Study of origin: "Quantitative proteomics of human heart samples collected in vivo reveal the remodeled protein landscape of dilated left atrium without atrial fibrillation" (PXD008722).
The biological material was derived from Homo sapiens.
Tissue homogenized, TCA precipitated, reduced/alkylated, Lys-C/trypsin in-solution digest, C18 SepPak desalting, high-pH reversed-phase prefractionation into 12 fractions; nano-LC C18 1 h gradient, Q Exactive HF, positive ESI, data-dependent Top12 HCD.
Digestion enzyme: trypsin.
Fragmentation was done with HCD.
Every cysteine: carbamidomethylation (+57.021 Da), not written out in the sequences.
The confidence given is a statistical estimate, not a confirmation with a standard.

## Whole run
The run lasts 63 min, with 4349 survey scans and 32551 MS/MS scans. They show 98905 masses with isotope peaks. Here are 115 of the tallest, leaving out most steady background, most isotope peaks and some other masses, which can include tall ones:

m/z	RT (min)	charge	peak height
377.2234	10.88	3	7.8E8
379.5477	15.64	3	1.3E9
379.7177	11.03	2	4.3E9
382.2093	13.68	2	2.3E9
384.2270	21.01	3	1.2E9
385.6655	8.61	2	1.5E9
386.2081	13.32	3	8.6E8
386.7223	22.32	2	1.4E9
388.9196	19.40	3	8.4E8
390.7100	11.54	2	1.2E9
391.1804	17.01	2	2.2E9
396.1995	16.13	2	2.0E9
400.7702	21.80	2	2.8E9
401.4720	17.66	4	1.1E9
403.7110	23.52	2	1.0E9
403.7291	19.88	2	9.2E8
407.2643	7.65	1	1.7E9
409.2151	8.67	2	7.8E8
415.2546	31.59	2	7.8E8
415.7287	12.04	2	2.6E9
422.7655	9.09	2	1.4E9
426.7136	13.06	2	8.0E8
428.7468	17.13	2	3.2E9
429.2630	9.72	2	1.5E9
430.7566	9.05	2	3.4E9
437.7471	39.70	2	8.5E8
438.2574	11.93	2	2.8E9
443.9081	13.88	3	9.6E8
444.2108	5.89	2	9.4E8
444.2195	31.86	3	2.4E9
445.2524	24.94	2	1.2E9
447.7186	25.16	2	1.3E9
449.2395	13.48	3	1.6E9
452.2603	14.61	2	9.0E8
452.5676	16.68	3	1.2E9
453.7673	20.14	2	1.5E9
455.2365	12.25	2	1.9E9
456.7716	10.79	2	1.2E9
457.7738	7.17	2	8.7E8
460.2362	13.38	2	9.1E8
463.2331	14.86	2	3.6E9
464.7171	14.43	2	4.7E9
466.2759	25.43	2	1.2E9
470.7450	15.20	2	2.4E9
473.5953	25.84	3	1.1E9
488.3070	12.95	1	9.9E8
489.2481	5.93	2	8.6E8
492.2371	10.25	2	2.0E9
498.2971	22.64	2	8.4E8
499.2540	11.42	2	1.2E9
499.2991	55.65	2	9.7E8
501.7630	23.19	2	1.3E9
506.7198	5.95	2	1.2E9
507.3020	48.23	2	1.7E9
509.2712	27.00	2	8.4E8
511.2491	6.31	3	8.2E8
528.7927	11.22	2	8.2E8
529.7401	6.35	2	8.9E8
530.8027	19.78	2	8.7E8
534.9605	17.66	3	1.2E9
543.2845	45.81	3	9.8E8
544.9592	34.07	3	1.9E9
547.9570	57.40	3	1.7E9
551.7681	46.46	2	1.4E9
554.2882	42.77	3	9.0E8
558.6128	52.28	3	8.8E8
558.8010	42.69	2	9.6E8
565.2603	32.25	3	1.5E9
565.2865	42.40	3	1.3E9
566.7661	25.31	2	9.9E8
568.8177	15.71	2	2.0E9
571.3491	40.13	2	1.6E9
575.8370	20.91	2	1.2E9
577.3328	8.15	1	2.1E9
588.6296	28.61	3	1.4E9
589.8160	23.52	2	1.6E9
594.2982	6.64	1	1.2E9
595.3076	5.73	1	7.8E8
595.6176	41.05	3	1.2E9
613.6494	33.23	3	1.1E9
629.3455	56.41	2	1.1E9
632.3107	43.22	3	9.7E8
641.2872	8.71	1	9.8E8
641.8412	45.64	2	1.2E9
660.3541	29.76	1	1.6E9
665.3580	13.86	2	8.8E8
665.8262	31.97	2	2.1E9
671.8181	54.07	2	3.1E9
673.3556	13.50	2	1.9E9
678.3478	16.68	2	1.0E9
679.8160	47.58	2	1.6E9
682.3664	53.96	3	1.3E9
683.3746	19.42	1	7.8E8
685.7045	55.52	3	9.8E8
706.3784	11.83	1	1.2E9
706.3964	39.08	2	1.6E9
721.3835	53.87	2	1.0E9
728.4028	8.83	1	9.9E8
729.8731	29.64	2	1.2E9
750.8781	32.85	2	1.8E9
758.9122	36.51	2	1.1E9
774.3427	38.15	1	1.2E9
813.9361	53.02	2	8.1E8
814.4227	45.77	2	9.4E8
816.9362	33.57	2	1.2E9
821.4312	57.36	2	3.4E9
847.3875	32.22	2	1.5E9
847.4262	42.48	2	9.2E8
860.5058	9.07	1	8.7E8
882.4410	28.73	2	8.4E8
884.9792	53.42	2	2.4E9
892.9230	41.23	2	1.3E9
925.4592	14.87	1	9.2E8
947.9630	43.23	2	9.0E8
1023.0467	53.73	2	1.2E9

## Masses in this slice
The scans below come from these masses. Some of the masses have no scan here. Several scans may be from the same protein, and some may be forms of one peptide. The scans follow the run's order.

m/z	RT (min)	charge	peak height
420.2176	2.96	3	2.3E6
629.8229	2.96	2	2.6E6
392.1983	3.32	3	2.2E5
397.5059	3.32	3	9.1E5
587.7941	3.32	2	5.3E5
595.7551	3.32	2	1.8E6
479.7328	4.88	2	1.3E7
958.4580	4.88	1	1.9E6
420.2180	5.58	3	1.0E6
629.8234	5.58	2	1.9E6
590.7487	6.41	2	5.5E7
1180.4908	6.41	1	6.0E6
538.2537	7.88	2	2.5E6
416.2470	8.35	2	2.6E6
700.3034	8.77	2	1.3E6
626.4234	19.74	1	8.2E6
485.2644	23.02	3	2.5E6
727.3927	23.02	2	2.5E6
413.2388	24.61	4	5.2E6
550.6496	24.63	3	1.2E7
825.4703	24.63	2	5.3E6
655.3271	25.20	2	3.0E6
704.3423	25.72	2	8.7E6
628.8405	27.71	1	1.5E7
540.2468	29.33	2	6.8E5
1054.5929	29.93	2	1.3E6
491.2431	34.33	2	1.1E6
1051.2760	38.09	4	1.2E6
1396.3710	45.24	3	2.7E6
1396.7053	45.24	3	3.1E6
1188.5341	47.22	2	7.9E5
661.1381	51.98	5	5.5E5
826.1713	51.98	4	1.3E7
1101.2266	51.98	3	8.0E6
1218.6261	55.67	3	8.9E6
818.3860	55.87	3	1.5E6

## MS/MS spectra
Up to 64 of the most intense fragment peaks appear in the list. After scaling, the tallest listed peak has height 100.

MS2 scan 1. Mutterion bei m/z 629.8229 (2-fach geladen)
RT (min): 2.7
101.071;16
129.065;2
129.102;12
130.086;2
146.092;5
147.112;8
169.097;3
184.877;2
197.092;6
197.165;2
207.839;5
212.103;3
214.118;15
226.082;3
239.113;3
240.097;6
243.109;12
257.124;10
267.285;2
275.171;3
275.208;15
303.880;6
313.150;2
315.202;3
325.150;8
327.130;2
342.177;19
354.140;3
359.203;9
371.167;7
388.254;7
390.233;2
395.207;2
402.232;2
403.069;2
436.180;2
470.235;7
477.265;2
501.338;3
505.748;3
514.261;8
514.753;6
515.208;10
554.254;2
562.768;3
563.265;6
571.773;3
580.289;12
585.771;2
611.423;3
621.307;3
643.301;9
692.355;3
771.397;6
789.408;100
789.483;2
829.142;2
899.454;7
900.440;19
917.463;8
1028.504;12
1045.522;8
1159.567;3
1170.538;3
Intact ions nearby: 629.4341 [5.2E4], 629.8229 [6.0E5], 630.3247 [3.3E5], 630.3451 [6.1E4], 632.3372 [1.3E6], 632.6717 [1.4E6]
Shortlist:
* VNQQPNTSDKK: 0.99
Peaks accounted for: Q immonium 101.07 | y1-H2O 129.10 | y1-NH3 130.09 | y1 147.11 | b2-NH3 197.09 | PN internal 212.10 | b2 214.12 | NQ internal 243.11 | QQ internal 257.12 | y2 275.21 | PNT internal 313.15 | b3-NH3 325.15 | b3 342.18 | NQQ internal 371.17 | y3 390.23 | y7^2+ 395.21 | b4 470.24 | y4 477.27 | y9-H2O^2+ 514.26 | y9-NH3^2+ 514.75 | PNTSD internal 515.21 | y10-NH3^2+ 571.77 | y10^2+ 580.29 | prec-NH3^2+ 621.31 | PNTSDK internal 643.30 | y6 692.36 | y7-H2O 771.40 | y7 789.41 | y8-H2O 899.45 | y8-NH3 900.44 | y8 917.46 | y9-NH3 1028.50 | y9 1045.52 | y10 1159.57

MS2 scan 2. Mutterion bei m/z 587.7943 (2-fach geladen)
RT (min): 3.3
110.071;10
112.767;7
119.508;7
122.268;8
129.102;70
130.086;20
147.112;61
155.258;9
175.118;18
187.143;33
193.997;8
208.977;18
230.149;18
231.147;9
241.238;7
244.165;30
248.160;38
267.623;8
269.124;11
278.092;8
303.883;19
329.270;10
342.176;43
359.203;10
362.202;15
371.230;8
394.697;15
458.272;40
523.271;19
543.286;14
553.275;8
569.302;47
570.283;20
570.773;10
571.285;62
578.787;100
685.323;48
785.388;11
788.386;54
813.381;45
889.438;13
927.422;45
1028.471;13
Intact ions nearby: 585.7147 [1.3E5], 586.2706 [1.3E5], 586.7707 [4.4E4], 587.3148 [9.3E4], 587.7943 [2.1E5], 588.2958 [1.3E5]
Shortlist:
* ERDAVNQNTK: 0.99
Peaks accounted for: y1-H2O 129.10 | y1-NH3 130.09 | y1 147.11 | y2-H2O 230.15 | y2 248.16 | b2-NH3 269.12 | VNQ internal 342.18 | y3 362.20 | y9^2+ 523.27 | a5 543.29 | b5-H2O 553.28 | b5 571.29 | prec-H2O^2+ 578.79 | b6 685.32 | a7 785.39 | b7 813.38 | y8 889.44 | b8 927.42 | b9 1028.47

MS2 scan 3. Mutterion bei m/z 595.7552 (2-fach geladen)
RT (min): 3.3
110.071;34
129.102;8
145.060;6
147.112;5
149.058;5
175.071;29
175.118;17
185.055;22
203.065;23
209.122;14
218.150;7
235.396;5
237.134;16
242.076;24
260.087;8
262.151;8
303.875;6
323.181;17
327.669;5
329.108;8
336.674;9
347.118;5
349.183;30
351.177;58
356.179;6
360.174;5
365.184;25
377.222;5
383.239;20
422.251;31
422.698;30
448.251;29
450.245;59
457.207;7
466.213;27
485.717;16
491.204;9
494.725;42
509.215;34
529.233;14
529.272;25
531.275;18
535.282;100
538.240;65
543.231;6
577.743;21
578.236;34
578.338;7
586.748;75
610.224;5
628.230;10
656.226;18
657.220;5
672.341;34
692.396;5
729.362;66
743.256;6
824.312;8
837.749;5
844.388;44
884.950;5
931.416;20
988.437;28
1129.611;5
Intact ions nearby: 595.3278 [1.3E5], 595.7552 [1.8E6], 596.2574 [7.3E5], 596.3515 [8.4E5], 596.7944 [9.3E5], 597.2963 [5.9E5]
Shortlist:
* DSGSDGHSVSSR: 0.99
Peaks accounted for: H immonium 110.07 | SG internal 145.06 | a2 175.07 | y1 175.12 | b2-H2O 185.06 | b2 203.07 | b3-H2O 242.08 | b3 260.09 | y2 262.15 | y6-H2O^2+ 327.67 | b4-H2O 329.11 | y6^2+ 336.67 | b4 347.12 | y3 349.18 | y7-H2O^2+ 356.18 | y7^2+ 365.18 | y8^2+ 422.70 | y4 448.25 | y9-H2O^2+ 457.21 | y9^2+ 466.21 | y10-H2O^2+ 485.72 | y10^2+ 494.73 | y11-H2O^2+ 529.23 | y5 535.28 | y11^2+ 538.24 | prec-H2O^2+ 586.75 | a7 628.23 | b7 656.23 | y6 672.34 | y7 729.36 | b8 743.26 | b9-H2O 824.31 | y8 844.39 | y9 931.42 | y10 988.44

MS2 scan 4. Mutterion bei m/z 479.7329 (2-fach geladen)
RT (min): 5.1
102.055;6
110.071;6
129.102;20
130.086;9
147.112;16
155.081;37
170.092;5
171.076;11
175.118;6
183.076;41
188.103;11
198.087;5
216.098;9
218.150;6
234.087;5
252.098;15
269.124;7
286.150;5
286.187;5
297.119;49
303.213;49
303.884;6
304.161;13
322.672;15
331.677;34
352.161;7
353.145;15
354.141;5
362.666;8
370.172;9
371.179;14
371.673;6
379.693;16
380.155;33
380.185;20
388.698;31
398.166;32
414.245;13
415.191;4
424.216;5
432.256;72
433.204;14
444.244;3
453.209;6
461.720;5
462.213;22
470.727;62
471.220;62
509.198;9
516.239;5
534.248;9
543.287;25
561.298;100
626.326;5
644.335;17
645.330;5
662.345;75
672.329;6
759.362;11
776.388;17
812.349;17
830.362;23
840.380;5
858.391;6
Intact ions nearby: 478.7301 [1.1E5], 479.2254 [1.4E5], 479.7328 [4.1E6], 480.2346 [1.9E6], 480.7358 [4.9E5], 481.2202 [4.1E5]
Shortlist:
* [Gln->pyro-Glu]-QANTEERK: 0.99
Peaks accounted for: E immonium 102.06 | y1-H2O 129.10 | y1-NH3 130.09 | y1 147.11 | a2 155.08 | b2 183.08 | NT-CO internal 188.10 | NT-H2O internal 198.09 | NT internal 216.10 | a3 269.12 | ER internal 286.15 | y2-NH3 286.19 | b3 297.12 | y2 303.21 | y5-H2O^2+ 322.67 | y5^2+ 331.68 | a4 370.17 | y6-H2O^2+ 379.69 | b4-H2O 380.16 | y6-NH3^2+ 380.19 | y6^2+ 388.70 | b4 398.17 | y3-H2O 414.25 | EER internal 415.19 | y7^2+ 424.22 | y3 432.26 | prec-H2O^2+ 470.73 | prec-NH3^2+ 471.22 | b5-H2O 509.20 | TEER internal 516.24 | y4-H2O 543.29 | y4 561.30 | y5-H2O 644.34 | y5 662.35 | y6-NH3 759.36 | y6 776.39 | b7 812.35

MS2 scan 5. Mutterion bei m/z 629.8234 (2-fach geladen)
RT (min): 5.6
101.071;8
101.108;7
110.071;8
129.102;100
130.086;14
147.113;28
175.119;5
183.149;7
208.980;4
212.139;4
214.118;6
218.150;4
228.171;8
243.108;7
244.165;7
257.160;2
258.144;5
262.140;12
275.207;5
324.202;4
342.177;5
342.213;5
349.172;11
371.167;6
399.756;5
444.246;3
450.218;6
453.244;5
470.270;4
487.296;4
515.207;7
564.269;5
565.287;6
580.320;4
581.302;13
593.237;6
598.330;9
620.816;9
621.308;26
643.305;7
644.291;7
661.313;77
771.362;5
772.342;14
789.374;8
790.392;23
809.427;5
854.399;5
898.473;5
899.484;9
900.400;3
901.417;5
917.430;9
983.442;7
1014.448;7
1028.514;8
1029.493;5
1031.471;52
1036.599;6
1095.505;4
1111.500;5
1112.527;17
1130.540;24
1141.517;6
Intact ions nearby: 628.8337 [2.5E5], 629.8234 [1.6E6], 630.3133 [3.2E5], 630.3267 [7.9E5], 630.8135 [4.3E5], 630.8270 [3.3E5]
Shortlist:
* KVNQQPNTSDK: 0.99
Peaks accounted for: Q immonium 101.07 | a1 101.11 | y1-H2O 129.10 | y1-NH3 130.09 | y1 147.11 | VN internal 214.12 | b2 228.17 | NQ internal 243.11 | y2 262.14 | b3-H2O 324.20 | VNQ internal 342.18 | b3 342.21 | y3 349.17 | NQQ internal 371.17 | y4 450.22 | b4-NH3 453.24 | b4 470.27 | PNTSD internal 515.21 | b5-H2O 580.32 | b5-NH3 581.30 | b5 598.33 | prec-H2O^2+ 620.82 | prec-NH3^2+ 621.31 | y6-H2O 643.31 | y6-NH3 644.29 | y6 661.31 | y7-H2O 771.36 | y7-NH3 772.34 | y7 789.37 | b7 809.43 | y8-NH3 900.40 | y8 917.43 | y9-NH3 1014.45 | y9 1031.47 | b10-NH3 1095.51 | b10 1112.53 | y10 1130.54

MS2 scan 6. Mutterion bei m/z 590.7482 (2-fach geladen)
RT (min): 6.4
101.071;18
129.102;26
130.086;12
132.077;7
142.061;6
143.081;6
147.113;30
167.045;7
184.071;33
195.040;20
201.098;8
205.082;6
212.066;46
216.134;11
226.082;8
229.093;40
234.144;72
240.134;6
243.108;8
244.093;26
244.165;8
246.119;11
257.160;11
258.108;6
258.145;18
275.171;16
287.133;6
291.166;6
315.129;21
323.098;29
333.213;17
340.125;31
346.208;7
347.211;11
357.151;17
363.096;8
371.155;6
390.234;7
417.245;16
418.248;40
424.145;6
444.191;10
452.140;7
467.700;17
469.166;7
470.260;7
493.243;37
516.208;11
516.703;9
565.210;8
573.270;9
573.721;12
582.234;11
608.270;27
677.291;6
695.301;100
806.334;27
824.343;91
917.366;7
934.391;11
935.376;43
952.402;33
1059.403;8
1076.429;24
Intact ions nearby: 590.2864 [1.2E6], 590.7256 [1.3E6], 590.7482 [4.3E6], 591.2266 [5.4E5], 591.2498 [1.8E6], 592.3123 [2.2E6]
Shortlist:
* NNQESDCVSK: 0.99
Peaks accounted for: Q immonium 101.07 | y1-H2O 129.10 | y1-NH3 130.09 | y1 147.11 | a2 201.10 | b2-NH3 212.07 | y2-H2O 216.13 | b2 229.09 | y2 234.14 | NQ internal 243.11 | QE internal 258.11 | y3 333.21 | b3-NH3 340.13 | b3 357.15 | SDC internal 363.10 | y8-H2O^2+ 467.70 | b4-NH3 469.17 | y4 493.24 | prec-NH3^2+ 582.23 | y5 608.27 | y6-H2O 677.29 | y6 695.30 | y7-H2O 806.33 | y7 824.34 | y8-H2O 934.39 | y8-NH3 935.38 | y8 952.40

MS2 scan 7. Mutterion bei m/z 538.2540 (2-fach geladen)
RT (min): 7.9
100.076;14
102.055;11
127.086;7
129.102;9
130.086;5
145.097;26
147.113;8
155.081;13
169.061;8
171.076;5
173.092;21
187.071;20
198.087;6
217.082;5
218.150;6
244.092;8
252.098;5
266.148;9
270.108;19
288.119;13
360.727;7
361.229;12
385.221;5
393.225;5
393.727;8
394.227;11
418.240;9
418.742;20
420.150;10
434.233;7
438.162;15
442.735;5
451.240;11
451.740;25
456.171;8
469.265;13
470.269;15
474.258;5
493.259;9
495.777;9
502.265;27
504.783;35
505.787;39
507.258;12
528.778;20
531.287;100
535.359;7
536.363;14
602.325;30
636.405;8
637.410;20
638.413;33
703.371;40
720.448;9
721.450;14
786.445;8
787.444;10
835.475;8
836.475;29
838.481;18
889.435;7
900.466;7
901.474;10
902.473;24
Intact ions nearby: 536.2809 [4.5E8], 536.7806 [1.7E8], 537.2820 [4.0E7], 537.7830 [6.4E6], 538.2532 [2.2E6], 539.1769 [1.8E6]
Shortlist:
* EGGQ[Deamidated]TAPASTR: 0.99
Peaks accounted for: a1 102.06 | b2-H2O 169.06 | b2 187.07 | b3 244.09 | y5^2+ 266.15 | GQ[Deamidated]T-H2O internal 270.11 | GQ[Deamidated]T internal 288.12 | y4 434.23 | b5-H2O 456.17 | y5 531.29 | y6 602.33 | y7 703.37 | y9 889.44

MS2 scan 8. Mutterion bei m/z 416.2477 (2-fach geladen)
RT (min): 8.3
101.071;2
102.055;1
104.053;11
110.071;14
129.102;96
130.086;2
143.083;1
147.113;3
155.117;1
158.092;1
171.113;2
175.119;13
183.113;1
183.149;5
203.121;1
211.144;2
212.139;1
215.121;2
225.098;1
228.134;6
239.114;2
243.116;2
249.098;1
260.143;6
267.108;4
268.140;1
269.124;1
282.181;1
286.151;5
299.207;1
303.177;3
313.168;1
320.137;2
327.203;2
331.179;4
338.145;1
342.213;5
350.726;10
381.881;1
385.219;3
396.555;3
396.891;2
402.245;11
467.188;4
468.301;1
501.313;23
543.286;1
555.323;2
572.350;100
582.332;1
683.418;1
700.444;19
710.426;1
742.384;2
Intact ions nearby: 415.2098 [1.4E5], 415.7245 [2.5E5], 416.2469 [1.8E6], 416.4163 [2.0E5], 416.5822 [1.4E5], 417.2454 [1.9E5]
Shortlist:
* MKAVVQR: 0.99
Peaks accounted for: Q immonium 101.07 | M immonium 104.05 | y1-NH3 158.09 | AV internal 171.11 | y1 175.12 | VQ internal 228.13 | b2-NH3 243.12 | b2 260.14 | y2-NH3 286.15 | KAV internal 299.21 | y2 303.18 | b3-H2O 313.17 | VVQ internal 327.20 | b3 331.18 | y6-NH3^2+ 342.21 | y6^2+ 350.73 | y3-NH3 385.22 | y3 402.25 | y4 501.31 | y5-NH3 555.32 | y5 572.35 | y6-NH3 683.42 | y6 700.44

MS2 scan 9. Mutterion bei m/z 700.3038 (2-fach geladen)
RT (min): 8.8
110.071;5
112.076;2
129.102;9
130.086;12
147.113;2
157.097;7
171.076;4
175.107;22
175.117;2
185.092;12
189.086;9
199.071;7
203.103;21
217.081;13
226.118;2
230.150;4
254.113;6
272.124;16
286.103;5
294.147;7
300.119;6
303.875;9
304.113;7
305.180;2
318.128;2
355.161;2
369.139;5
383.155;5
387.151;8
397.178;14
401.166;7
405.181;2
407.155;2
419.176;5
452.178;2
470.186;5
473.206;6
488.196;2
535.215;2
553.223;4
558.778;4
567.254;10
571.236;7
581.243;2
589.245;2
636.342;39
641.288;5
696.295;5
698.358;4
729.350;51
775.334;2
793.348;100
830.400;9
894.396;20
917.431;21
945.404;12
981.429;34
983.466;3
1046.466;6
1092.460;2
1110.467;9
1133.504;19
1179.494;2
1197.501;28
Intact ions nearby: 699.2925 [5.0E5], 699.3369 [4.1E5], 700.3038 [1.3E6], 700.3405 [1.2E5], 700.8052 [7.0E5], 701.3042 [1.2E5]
Shortlist:
* TTSESTPESM[Oxidation]SAR: 0.99
Peaks accounted for: TS-H2O internal 171.08 | a2 175.11 | y1 175.12 | b2-H2O 185.09 | TS internal 189.09 | SE-H2O internal 199.07 | b2 203.10 | SE internal 217.08 | b3-H2O 272.12 | SES-H2O internal 286.10 | TSE-H2O internal 300.12 | SES internal 304.11 | TSE internal 318.13 | y7^2+ 397.18 | b4-H2O 401.17 | b4 419.18 | b5-H2O 488.20 | y5 567.25 | b6-H2O 589.25 | y6 696.30 | y7-CH4SO 729.35 | y7-H2O 775.33 | y7 793.35 | y8-CH4SO 830.40 | y8 894.40 | y9-CH4SO 917.43 | y9 981.43 | y10-CH4SO 1046.47 | y10-H2O 1092.46 | y10 1110.47 | y11-CH4SO 1133.50 | y11-H2O 1179.49 | y11 1197.50

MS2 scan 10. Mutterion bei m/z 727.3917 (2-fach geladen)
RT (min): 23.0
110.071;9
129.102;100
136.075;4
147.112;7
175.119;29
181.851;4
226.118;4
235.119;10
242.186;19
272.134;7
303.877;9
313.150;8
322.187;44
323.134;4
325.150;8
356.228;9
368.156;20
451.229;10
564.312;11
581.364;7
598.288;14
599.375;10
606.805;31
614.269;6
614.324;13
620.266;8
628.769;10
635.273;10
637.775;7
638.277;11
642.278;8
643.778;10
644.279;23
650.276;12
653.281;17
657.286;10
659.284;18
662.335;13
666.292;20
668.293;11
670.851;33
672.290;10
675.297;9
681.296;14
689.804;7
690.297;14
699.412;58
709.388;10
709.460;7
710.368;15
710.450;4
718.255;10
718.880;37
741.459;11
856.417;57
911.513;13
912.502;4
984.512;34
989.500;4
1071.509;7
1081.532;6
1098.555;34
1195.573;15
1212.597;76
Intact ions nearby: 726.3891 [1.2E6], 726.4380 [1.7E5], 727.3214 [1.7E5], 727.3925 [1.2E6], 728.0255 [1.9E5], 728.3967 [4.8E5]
Shortlist:
* LKNNKEYLEFR: 0.99
Peaks accounted for: Y immonium 136.08 | y1 175.12 | b2 242.19 | y2 322.19 | b3 356.23 | y3 451.23 | y4 564.31 | y9-NH3^2+ 598.29 | y9^2+ 606.81 | y10-NH3^2+ 662.34 | y10^2+ 670.85 | prec-NH3^2+ 718.88 | y6 856.42 | y7 984.51 | y8-NH3 1081.53 | y8 1098.56 | y9-NH3 1195.57 | y9 1212.60

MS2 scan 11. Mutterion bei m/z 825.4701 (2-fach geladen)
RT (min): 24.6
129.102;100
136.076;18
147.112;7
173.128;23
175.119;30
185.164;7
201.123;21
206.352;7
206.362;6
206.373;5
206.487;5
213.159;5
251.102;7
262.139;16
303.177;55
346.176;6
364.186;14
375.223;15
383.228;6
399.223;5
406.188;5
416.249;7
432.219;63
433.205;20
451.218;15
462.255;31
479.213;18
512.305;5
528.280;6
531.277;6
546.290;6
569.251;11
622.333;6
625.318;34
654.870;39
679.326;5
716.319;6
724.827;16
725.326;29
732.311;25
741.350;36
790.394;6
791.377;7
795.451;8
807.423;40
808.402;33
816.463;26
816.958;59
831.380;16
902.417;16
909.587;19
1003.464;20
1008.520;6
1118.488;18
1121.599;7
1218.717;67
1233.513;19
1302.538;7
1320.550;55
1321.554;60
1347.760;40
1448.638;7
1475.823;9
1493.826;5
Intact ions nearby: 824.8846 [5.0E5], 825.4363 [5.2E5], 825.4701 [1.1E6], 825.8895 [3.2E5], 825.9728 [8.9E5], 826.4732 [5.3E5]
Shortlist:
* IVEGILKRPPDEQR: 0.99
Peaks accounted for: y1 175.12 | a2 185.16 | b2 213.16 | y2 303.18 | b4 399.22 | y3 432.22 | b5 512.31 | y11^2+ 654.87 | y6 741.35 | prec-H2O^2+ 816.46 | prec-NH3^2+ 816.96 | b8 909.59 | y8-NH3 1008.52 | y9-NH3 1121.60 | b11 1218.72 | b12 1347.76 | b13 1475.82

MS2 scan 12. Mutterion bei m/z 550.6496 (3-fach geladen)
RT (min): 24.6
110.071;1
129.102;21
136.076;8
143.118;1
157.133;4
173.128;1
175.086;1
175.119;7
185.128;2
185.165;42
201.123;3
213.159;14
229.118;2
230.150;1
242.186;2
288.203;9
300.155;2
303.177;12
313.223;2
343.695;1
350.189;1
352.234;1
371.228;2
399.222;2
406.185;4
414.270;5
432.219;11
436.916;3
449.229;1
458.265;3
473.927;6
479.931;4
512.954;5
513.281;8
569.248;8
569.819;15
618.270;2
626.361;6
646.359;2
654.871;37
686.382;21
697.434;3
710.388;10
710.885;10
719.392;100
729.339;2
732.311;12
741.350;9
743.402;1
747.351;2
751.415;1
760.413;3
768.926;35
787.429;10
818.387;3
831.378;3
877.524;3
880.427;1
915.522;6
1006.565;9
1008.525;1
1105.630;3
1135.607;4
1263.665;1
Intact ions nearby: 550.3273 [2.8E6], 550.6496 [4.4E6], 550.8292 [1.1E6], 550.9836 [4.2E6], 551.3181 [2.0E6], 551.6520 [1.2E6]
The same neutral mass as scan 11, in a different charge state and at about the same time. The peaks in common include scan 11's b2, b4, y1, y2, y3, y6 and y11^2+.
Shortlist:
* IVEGILKRPPDEQR: 0.99
Peaks accounted for: y1 175.12 | a2 185.17 | VE-CO internal 201.12 | b2 213.16 | VE internal 229.12 | LK internal 242.19 | EGI internal 300.16 | y2 303.18 | a4 371.23 | b4 399.22 | y3 432.22 | y11^3+ 436.92 | y7^2+ 449.23 | y12^3+ 479.93 | y13^3+ 512.95 | y8^2+ 513.28 | y9^2+ 569.82 | y10^2+ 626.36 | y11-NH3^2+ 646.36 | y11^2+ 654.87 | y12-H2O^2+ 710.39 | y12-NH3^2+ 710.89 | y12^2+ 719.39 | y6 741.35 | y13-NH3^2+ 760.41 | y13^2+ 768.93 | y7-NH3 880.43 | y8-NH3 1008.53
Probably co-isolated: AIKTPVSDLR (2+), giving b2 185.13 | y2 288.20 | b3 313.22 | b4 414.27 | y6 686.38 | y7 787.43 | y8 915.52

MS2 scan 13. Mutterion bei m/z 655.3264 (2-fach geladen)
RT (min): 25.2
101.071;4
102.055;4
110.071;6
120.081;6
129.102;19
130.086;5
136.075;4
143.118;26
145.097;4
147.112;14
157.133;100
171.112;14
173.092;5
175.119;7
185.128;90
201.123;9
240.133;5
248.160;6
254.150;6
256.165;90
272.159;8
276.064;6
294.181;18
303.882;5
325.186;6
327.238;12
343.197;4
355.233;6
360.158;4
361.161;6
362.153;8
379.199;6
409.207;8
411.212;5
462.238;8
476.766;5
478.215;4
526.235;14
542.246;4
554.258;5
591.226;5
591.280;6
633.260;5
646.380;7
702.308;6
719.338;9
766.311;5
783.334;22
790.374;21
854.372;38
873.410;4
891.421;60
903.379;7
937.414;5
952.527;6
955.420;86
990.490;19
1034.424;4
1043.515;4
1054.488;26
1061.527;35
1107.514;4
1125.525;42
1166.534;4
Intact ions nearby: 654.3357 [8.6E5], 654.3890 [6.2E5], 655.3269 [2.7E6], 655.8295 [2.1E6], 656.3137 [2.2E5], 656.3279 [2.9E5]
Shortlist:
* AIAVTAQEM[Oxidation]MTK: 0.95
Peaks accounted for: Q immonium 101.07 | E immonium 102.06 | y1-H2O 129.10 | y1-NH3 130.09 | AV-CO internal 143.12 | TA-CO internal 145.10 | y1 147.11 | a2 157.13 | AV internal 171.11 | TA internal 173.09 | b2 185.13 | VT internal 201.12 | y2 248.16 | AVT-H2O internal 254.15 | b3 256.17 | AVT internal 272.16 | a4 327.24 | AVTA internal 343.20 | b4 355.23 | y3 379.20 | y4-CH4SO 462.24 | y8^2+ 478.22 | y4 526.24 | y10-H2O^2+ 554.26 | y5-CH4SO 591.28 | y6-CH4SO 719.34 | y6-NH3 766.31 | y6 783.33 | y7-CH4SO 790.37 | y7 854.37 | y8-CH4SO 891.42 | y8-H2O 937.41 | y8 955.42 | y9-CH4SO 990.49 | y9 1054.49 | y10-CH4SO 1061.53 | y10-H2O 1107.51 | y10 1125.53

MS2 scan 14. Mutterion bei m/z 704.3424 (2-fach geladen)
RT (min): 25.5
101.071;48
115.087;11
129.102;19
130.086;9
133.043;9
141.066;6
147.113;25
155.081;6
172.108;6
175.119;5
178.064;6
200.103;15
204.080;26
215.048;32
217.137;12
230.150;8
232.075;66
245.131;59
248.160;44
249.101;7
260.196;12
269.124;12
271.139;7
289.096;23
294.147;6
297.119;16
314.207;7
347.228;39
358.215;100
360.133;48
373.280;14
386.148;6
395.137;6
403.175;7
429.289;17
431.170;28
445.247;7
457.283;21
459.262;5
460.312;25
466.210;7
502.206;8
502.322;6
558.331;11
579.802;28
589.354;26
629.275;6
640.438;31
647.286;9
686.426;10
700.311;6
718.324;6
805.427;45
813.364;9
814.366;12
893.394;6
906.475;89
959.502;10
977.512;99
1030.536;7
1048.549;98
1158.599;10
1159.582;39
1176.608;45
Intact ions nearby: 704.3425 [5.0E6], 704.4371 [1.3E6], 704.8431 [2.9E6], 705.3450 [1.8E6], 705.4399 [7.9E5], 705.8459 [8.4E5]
Shortlist:
* ACQAATTDSELLK: 0.99
Peaks accounted for: Q immonium 101.07 | y1-H2O 129.10 | y1-NH3 130.09 | C(cam) immonium 133.04 | y1 147.11 | QA-CO internal 172.11 | QA internal 200.10 | a2 204.08 | b2 232.08 | y2 260.20 | QAA internal 271.14 | CQ internal 289.10 | b3 360.13 | y3 373.28 | a4 403.18 | b4 431.17 | b5 502.21 | y4 502.32 | y11-H2O^2+ 579.80 | y5 589.35 | y7 805.43 | y8 906.48 | y9-H2O 959.50 | y9 977.51 | y10-H2O 1030.54 | y10 1048.55 | y11-H2O 1158.60 | y11-NH3 1159.58 | y11 1176.61

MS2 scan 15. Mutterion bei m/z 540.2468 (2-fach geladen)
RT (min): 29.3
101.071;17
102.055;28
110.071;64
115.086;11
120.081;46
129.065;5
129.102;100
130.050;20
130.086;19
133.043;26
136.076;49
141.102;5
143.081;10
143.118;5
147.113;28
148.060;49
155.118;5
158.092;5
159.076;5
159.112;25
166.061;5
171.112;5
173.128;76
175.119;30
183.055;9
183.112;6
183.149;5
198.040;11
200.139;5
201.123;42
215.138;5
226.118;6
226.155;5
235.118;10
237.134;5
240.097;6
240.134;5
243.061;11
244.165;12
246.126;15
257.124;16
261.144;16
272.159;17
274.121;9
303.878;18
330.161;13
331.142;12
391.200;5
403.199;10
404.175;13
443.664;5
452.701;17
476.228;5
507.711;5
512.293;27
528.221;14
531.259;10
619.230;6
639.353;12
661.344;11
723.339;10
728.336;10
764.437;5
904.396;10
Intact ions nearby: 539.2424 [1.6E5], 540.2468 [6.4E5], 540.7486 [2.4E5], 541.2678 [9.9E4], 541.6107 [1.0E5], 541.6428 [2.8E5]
Shortlist:
* TVAMQQCIE: 0.99
Peaks accounted for: Q immonium 101.07 | E immonium 102.06 | y1-H2O 130.05 | C(cam) immonium 133.04 | y1 148.06 | a2 173.13 | b2-H2O 183.11 | b2 201.12 | a3 244.17 | y2 261.14 | b3 272.16 | AMQ internal 331.14 | b4 403.20 | b5 531.26

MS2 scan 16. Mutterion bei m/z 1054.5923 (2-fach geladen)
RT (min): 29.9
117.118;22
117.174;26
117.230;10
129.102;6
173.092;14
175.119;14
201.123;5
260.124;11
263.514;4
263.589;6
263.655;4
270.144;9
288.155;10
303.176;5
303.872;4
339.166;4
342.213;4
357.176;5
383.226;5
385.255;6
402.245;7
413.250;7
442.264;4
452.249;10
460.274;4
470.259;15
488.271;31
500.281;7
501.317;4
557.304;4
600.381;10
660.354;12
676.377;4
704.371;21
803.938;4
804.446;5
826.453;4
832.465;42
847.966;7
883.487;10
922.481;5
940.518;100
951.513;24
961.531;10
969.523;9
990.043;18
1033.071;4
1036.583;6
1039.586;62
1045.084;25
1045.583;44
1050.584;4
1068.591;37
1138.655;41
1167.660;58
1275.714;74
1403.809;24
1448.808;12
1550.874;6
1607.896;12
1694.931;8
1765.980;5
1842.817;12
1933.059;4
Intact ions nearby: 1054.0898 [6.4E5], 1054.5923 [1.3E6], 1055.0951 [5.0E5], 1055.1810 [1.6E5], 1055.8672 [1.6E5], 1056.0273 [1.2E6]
Shortlist:
* KGGVASGFKHVVPNEVVVQR isolated at M+1: 0.99
Peaks accounted for: y1 175.12 | y2 303.18 | b4 342.21 | a5 385.26 | y3 402.25 | b5 413.25 | b6 500.28 | y4 501.32 | b7 557.30 | y5 600.38 | a8 676.38 | b8 704.37 | b16^2+ 803.94 | y14^2+ 804.45 | b9 832.47 | y15^2+ 847.97 | y16^2+ 883.49 | y8 940.52 | b10-H2O 951.51 | y18^2+ 961.53 | b10 969.52 | y19^2+ 990.04 | y9 1039.59 | prec-H2O^2+ 1045.08 | prec-NH3^2+ 1045.58 | b11-H2O 1050.58 | b11 1068.59 | y10 1138.66 | b12 1167.66 | y11 1275.71 | y12 1403.81 | y13 1550.87 | y14 1607.90 | y15 1694.93 | y16 1765.98 | b19 1933.06

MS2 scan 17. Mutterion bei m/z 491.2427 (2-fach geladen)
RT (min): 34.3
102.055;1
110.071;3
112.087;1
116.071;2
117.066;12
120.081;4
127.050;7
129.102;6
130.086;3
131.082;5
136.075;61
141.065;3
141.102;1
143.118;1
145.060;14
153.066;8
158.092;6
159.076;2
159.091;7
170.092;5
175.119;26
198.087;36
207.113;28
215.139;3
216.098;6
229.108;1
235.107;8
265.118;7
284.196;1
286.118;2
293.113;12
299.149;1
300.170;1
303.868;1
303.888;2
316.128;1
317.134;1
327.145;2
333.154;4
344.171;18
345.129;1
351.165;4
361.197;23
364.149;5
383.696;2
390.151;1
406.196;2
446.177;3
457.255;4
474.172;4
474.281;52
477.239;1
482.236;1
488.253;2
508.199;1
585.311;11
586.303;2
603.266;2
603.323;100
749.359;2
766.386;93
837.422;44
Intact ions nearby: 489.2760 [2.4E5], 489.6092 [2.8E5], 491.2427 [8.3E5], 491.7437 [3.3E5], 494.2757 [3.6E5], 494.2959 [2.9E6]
Shortlist:
* GSAYEIWR: 0.99
Peaks accounted for: E immonium 102.06 | R-NH3 immonium 112.09 | a2 117.07 | b2-H2O 127.05 | SA-CO internal 131.08 | Y immonium 136.08 | SA-H2O internal 141.07 | b2 145.06 | y1-NH3 158.09 | SA internal 159.08 | W immonium 159.09 | y1 175.12 | b3-H2O 198.09 | AY-CO internal 207.11 | b3 216.10 | AY internal 235.11 | YE-CO internal 265.12 | YE internal 293.11 | IW internal 300.17 | y2-NH3 344.17 | y2 361.20 | AYE internal 364.15 | y5^2+ 383.70 | YEI internal 406.20 | y3-NH3 457.26 | y3 474.28 | prec-H2O^2+ 482.24 | b5 508.20 | y4-H2O 585.31 | y4-NH3 586.30 | y4 603.32 | y5-NH3 749.36 | y5 766.39 | y6 837.42

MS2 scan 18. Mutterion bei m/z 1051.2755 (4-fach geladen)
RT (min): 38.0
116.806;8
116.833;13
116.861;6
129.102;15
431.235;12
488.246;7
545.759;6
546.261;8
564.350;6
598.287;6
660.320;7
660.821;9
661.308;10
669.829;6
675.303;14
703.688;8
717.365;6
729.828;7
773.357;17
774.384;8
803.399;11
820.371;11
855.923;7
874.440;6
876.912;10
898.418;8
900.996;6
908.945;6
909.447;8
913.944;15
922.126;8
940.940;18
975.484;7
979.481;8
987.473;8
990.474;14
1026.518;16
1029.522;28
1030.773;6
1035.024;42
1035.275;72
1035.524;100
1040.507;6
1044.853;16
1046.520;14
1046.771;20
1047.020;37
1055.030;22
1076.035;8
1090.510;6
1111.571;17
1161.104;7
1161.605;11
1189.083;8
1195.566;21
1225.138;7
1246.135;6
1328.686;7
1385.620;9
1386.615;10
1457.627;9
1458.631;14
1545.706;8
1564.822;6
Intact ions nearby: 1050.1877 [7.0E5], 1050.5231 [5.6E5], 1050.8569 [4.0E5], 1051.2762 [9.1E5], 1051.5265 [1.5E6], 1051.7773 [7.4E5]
Shortlist:
* ARVHVSEEGTEPEAM[Oxidation]LQVLGPKPALPAGTEDTAKEDAANR isolated at M+1: 0.85
* ARVHVSEEGTEP[Oxidation]EAMLQVLGPKPALPAGTEDTAKEDAANR isolated at M+1: 0.05
Peaks accounted for (first sequence): y4 431.24 | y9^2+ 488.25 | y10^2+ 545.76 | y5 546.26 | b11^2+ 598.29 | y6 675.30 | y21^3+ 703.69 | y15^2+ 773.36 | y7 803.40 | b15^2+ 820.37 | y8 874.44 | b16^2+ 876.91 | y18^2+ 913.94 | b17^2+ 940.94 | y9 975.48 | b18^2+ 990.47 | y20^2+ 1026.52 | prec-CH4SO^4+ 1035.02 | prec-CH4SO^4+ isotope 1035.28 | prec-CH4SO^4+ 2nd isotope 1035.52 | prec-H2O^4+ 1046.52 | prec-NH3^4+ 1046.77 | b19^2+ 1047.02 | y21^2+ 1055.03 | y10 1090.51 | y22^2+ 1111.57 | y23^2+ 1161.10 | y23^2+ isotope 1161.61 | b11 1195.57 | y24^2+ 1225.14 | b25^2+ 1328.69 | y15 1545.71

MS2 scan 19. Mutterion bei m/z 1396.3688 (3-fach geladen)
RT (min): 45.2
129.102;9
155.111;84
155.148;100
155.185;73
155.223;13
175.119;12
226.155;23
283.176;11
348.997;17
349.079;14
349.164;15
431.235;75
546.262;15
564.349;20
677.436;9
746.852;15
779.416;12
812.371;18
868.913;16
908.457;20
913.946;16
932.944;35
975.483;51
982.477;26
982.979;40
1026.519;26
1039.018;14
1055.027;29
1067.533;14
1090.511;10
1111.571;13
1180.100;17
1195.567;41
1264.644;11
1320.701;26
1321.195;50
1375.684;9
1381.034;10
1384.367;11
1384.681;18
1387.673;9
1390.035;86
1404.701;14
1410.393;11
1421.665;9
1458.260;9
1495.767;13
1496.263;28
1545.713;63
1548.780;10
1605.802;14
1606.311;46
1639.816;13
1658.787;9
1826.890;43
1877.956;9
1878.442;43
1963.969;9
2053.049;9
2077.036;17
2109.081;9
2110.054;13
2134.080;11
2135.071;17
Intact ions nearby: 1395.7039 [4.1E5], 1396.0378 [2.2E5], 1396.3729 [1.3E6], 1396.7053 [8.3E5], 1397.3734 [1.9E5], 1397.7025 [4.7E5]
Shortlist:
* ARVHVSEEGTEPEAMLQVLGPKPALPAGTEDTAKEDAANR isolated at M+2: 0.90
Peaks accounted for: y1 175.12 | PK internal 226.16 | GPK internal 283.18 | y4 431.24 | y5 546.26 | b14^2+ 746.85 | b7 779.42 | b15^2+ 812.37 | b16^2+ 868.91 | b8 908.46 | y18^2+ 913.95 | b17^2+ 932.94 | y9 975.48 | b18^2+ 982.48 | b18^2+ isotope 982.98 | y20^2+ 1026.52 | b19^2+ 1039.02 | y21^2+ 1055.03 | b20^2+ 1067.53 | y10 1090.51 | y22^2+ 1111.57 | b22^2+ 1180.10 | b11 1195.57 | b25^2+ 1320.70 | b25^2+ isotope 1321.20 | prec-NH3^3+ 1390.04 | b13 1421.67 | y29^2+ 1495.77 | y29^2+ isotope 1496.26 | y15 1545.71 | b31^2+ 1605.80 | b31^2+ isotope 1606.31 | y16 1658.79 | y18 1826.89 | b18 1963.97 | b19 2077.04 | b20 2134.08 | b20 isotope 2135.07

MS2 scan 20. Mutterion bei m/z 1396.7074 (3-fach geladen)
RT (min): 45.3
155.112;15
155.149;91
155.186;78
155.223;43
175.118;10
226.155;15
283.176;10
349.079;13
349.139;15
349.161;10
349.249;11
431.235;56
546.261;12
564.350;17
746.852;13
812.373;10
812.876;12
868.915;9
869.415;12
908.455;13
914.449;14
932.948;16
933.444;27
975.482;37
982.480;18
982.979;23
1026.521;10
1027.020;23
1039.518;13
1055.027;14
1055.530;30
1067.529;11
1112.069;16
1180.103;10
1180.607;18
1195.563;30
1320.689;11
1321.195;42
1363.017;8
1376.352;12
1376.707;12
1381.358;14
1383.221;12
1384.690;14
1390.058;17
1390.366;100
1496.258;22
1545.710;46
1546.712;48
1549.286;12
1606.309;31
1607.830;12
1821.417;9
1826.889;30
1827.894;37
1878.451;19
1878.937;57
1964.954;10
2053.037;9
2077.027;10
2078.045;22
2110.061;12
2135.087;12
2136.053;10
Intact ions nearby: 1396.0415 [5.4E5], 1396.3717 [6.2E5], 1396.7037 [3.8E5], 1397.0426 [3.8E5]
Shortlist:
* ARVHVSEEGTEPEAMLQVLGPKPALPAGTEDTAKEDAANR isolated at M+3: 0.90
Peaks accounted for: y1 175.12 | GPK internal 283.18 | y4 431.24 | y5 546.26 | b14^2+ 746.85 | b15^2+ 812.37 | b15^2+ isotope 812.88 | b16^2+ 868.92 | b16^2+ isotope 869.42 | b8 908.46 | b17^2+ 932.95 | b17^2+ isotope 933.44 | y9 975.48 | b18^2+ 982.48 | b18^2+ isotope 982.98 | y20^2+ 1026.52 | y20^2+ isotope 1027.02 | y21^2+ 1055.03 | y21^2+ isotope 1055.53 | b20^2+ 1067.53 | b22^2+ 1180.10 | b22^2+ isotope 1180.61 | b11 1195.56 | b25^2+ 1320.69 | b25^2+ isotope 1321.20 | y15 1545.71 | y15 isotope 1546.71 | y18 1826.89 | y18 isotope 1827.89 | b19 2077.03 | b19 isotope 2078.05

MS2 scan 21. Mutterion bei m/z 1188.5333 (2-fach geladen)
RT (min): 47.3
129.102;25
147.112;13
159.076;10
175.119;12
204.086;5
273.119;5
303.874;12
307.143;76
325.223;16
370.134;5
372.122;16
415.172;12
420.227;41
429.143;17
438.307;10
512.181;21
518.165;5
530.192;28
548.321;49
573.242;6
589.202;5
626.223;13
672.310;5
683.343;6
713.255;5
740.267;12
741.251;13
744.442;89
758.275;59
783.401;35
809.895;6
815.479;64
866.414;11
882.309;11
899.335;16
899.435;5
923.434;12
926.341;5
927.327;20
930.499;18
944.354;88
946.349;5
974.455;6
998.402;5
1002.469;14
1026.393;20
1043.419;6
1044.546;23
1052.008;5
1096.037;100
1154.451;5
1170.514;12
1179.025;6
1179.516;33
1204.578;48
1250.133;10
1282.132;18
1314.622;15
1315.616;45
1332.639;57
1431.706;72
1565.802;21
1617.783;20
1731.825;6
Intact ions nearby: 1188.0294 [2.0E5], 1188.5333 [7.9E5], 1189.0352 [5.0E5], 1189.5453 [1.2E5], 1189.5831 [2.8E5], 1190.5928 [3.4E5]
Shortlist: not identified

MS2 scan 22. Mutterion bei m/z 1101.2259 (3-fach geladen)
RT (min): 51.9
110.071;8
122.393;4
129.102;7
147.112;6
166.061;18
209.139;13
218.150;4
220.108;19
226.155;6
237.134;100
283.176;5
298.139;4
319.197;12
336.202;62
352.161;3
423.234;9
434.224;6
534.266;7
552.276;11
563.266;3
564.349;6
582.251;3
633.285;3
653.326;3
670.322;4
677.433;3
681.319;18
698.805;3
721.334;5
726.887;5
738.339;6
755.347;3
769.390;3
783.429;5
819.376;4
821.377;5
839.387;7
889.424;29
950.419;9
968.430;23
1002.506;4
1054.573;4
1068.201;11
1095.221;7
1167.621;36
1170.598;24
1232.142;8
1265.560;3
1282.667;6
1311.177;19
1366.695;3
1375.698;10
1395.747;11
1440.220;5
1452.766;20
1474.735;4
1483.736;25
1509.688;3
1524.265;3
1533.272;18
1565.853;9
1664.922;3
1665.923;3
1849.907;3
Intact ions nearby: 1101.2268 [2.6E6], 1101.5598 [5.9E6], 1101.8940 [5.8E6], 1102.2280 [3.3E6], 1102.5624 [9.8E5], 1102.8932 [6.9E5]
Shortlist:
* VHVSEEGTEPEAMLQVLGPKPALPAGTEDTAK: 0.99
Peaks accounted for: H immonium 110.07 | y1-H2O 129.10 | y1 147.11 | a2 209.14 | y2 218.15 | PK internal 226.16 | b2 237.13 | GPK internal 283.18 | PEA internal 298.14 | y3 319.20 | b3 336.20 | b4 423.23 | y4 434.22 | b5-H2O 534.27 | b5 552.28 | y5 563.27 | b12^2+ 633.29 | a6 653.33 | PEAMLQ internal 670.32 | b6 681.32 | b13^2+ 698.81 | y7 721.33 | y15^2+ 726.89 | b7 738.34 | b14^2+ 755.35 | y16^2+ 783.43 | b15^2+ 819.38 | b8-H2O 821.38 | b8 839.39 | y9 889.42 | b9-H2O 950.42 | b9 968.43 | y10 1002.51 | y21^2+ 1054.57 | y31^3+ 1068.20 | prec-H2O^3+ 1095.22 | y23^2+ 1167.62 | y12 1170.60 | y24^2+ 1232.14 | b12 1265.56 | y25^2+ 1282.67 | y26^2+ 1311.18 | y27-H2O^2+ 1366.70 | y27^2+ 1375.70 | y14 1395.75 | y28^2+ 1440.22 | y15 1452.77 | y29-H2O^2+ 1474.74 | y29^2+ 1483.74 | b14 1509.69 | y30-H2O^2+ 1524.27 | y30^2+ 1533.27 | y16 1565.85 | y17 1664.92 | y17 isotope 1665.92 | b17 1849.91

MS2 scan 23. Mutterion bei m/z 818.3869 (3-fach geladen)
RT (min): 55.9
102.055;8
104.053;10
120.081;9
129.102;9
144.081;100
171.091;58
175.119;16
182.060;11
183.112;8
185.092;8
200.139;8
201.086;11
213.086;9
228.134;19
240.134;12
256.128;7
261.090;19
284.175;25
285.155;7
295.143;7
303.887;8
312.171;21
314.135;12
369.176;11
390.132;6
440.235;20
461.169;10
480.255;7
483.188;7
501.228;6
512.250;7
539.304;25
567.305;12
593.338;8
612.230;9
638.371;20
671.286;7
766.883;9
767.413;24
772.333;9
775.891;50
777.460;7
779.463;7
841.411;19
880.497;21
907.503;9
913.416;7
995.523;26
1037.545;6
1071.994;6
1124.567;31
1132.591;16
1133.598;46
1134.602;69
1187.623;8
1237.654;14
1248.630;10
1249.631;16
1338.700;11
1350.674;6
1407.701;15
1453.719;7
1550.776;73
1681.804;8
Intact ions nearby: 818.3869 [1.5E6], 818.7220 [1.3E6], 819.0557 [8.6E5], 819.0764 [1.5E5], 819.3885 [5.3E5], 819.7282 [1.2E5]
Shortlist: no confident match
Seems to contain ions of: LNGTDPEEAILSAFR (2+), giving y1 175.12 | b2 228.13 | b3 285.16 | y4 480.26 | b5 501.23 | y5 593.34 | y7 777.46

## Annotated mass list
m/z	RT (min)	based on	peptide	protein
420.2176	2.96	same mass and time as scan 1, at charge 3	VNQQPNTSDKK	USP14
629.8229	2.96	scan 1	VNQQPNTSDKK	USP14
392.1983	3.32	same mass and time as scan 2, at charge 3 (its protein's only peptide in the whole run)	ERDAVNQNTK	EEF2K (rests on one peptide)
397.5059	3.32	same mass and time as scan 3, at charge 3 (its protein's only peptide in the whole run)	DSGSDGHSVSSR	FKBP15 (rests on one peptide)
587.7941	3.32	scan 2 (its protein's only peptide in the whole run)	ERDAVNQNTK	EEF2K (rests on one peptide)
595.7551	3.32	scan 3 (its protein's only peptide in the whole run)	DSGSDGHSVSSR	FKBP15 (rests on one peptide)
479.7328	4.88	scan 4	[Gln->pyro-Glu]-QANTEERK	GSN
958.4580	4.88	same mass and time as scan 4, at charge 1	[Gln->pyro-Glu]-QANTEERK	GSN
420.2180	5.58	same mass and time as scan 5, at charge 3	KVNQQPNTSDK	USP14
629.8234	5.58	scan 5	KVNQQPNTSDK	USP14
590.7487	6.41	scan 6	NNQESDCVSK	PGP
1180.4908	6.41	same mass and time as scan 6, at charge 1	NNQESDCVSK	PGP
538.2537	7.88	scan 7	EGGQ[Deamidated]TAPASTR	GSN
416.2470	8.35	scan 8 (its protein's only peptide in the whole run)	MKAVVQR	DTD1 (rests on one peptide)
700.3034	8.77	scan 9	TTSESTPESM[Oxidation]SAR	PPP1R3A
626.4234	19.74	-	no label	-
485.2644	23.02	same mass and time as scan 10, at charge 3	LKNNKEYLEFR	NIPSNAP1
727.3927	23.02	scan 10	LKNNKEYLEFR	NIPSNAP1
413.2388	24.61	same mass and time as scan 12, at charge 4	IVEGILKRPPDEQR	ELOB
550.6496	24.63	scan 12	IVEGILKRPPDEQR	ELOB
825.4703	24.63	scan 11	IVEGILKRPPDEQR	ELOB
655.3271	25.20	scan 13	AIAVTAQEM[Oxidation]MTK	TLN2
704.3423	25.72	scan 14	ACQAATTDSELLK	TLN2
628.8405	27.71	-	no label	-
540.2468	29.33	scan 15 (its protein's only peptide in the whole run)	TVAMQQCIE	MTFMT (rests on one peptide)
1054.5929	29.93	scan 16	KGGVASGFKHVVPNEVVVQR isolated at M+1	GSN
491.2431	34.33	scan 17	GSAYEIWR	TTN
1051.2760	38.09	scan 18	ARVHVSEEGTEPEAM[Oxidation]LQVLGPKPALPAGTEDTAKEDAANR isolated at M+1 (site uncertain)	GSN
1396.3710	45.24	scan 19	ARVHVSEEGTEPEAMLQVLGPKPALPAGTEDTAKEDAANR isolated at M+2	GSN
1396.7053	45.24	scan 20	ARVHVSEEGTEPEAMLQVLGPKPALPAGTEDTAKEDAANR isolated at M+3	GSN
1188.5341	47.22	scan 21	no label	-
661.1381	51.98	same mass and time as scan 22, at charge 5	VHVSEEGTEPEAMLQVLGPKPALPAGTEDTAK	GSN
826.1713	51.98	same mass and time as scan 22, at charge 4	VHVSEEGTEPEAMLQVLGPKPALPAGTEDTAK	GSN
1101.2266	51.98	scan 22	VHVSEEGTEPEAMLQVLGPKPALPAGTEDTAK	GSN
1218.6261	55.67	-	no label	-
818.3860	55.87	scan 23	no label	-

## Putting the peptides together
- Scans 1 and 5: 2 peptides of Ubiquitin carboxyl-terminal hydrolase 14 (USP14, P54578). These scans cover residues 381-392 of its 494 residues.
- Scans 4, 7, 16, 18, 19, 20 and 22: 5 peptides of Gelsolin (GSN, P06396). These scans cover residues 169-188, 256-295, 349-356 and 554-564 of its 782 residues.
- Scans 13 and 14: 2 peptides of Talin-2 (TLN2, Q9Y4G6). These scans cover residues 756-768 and 1864-1875 of its 2542 residues.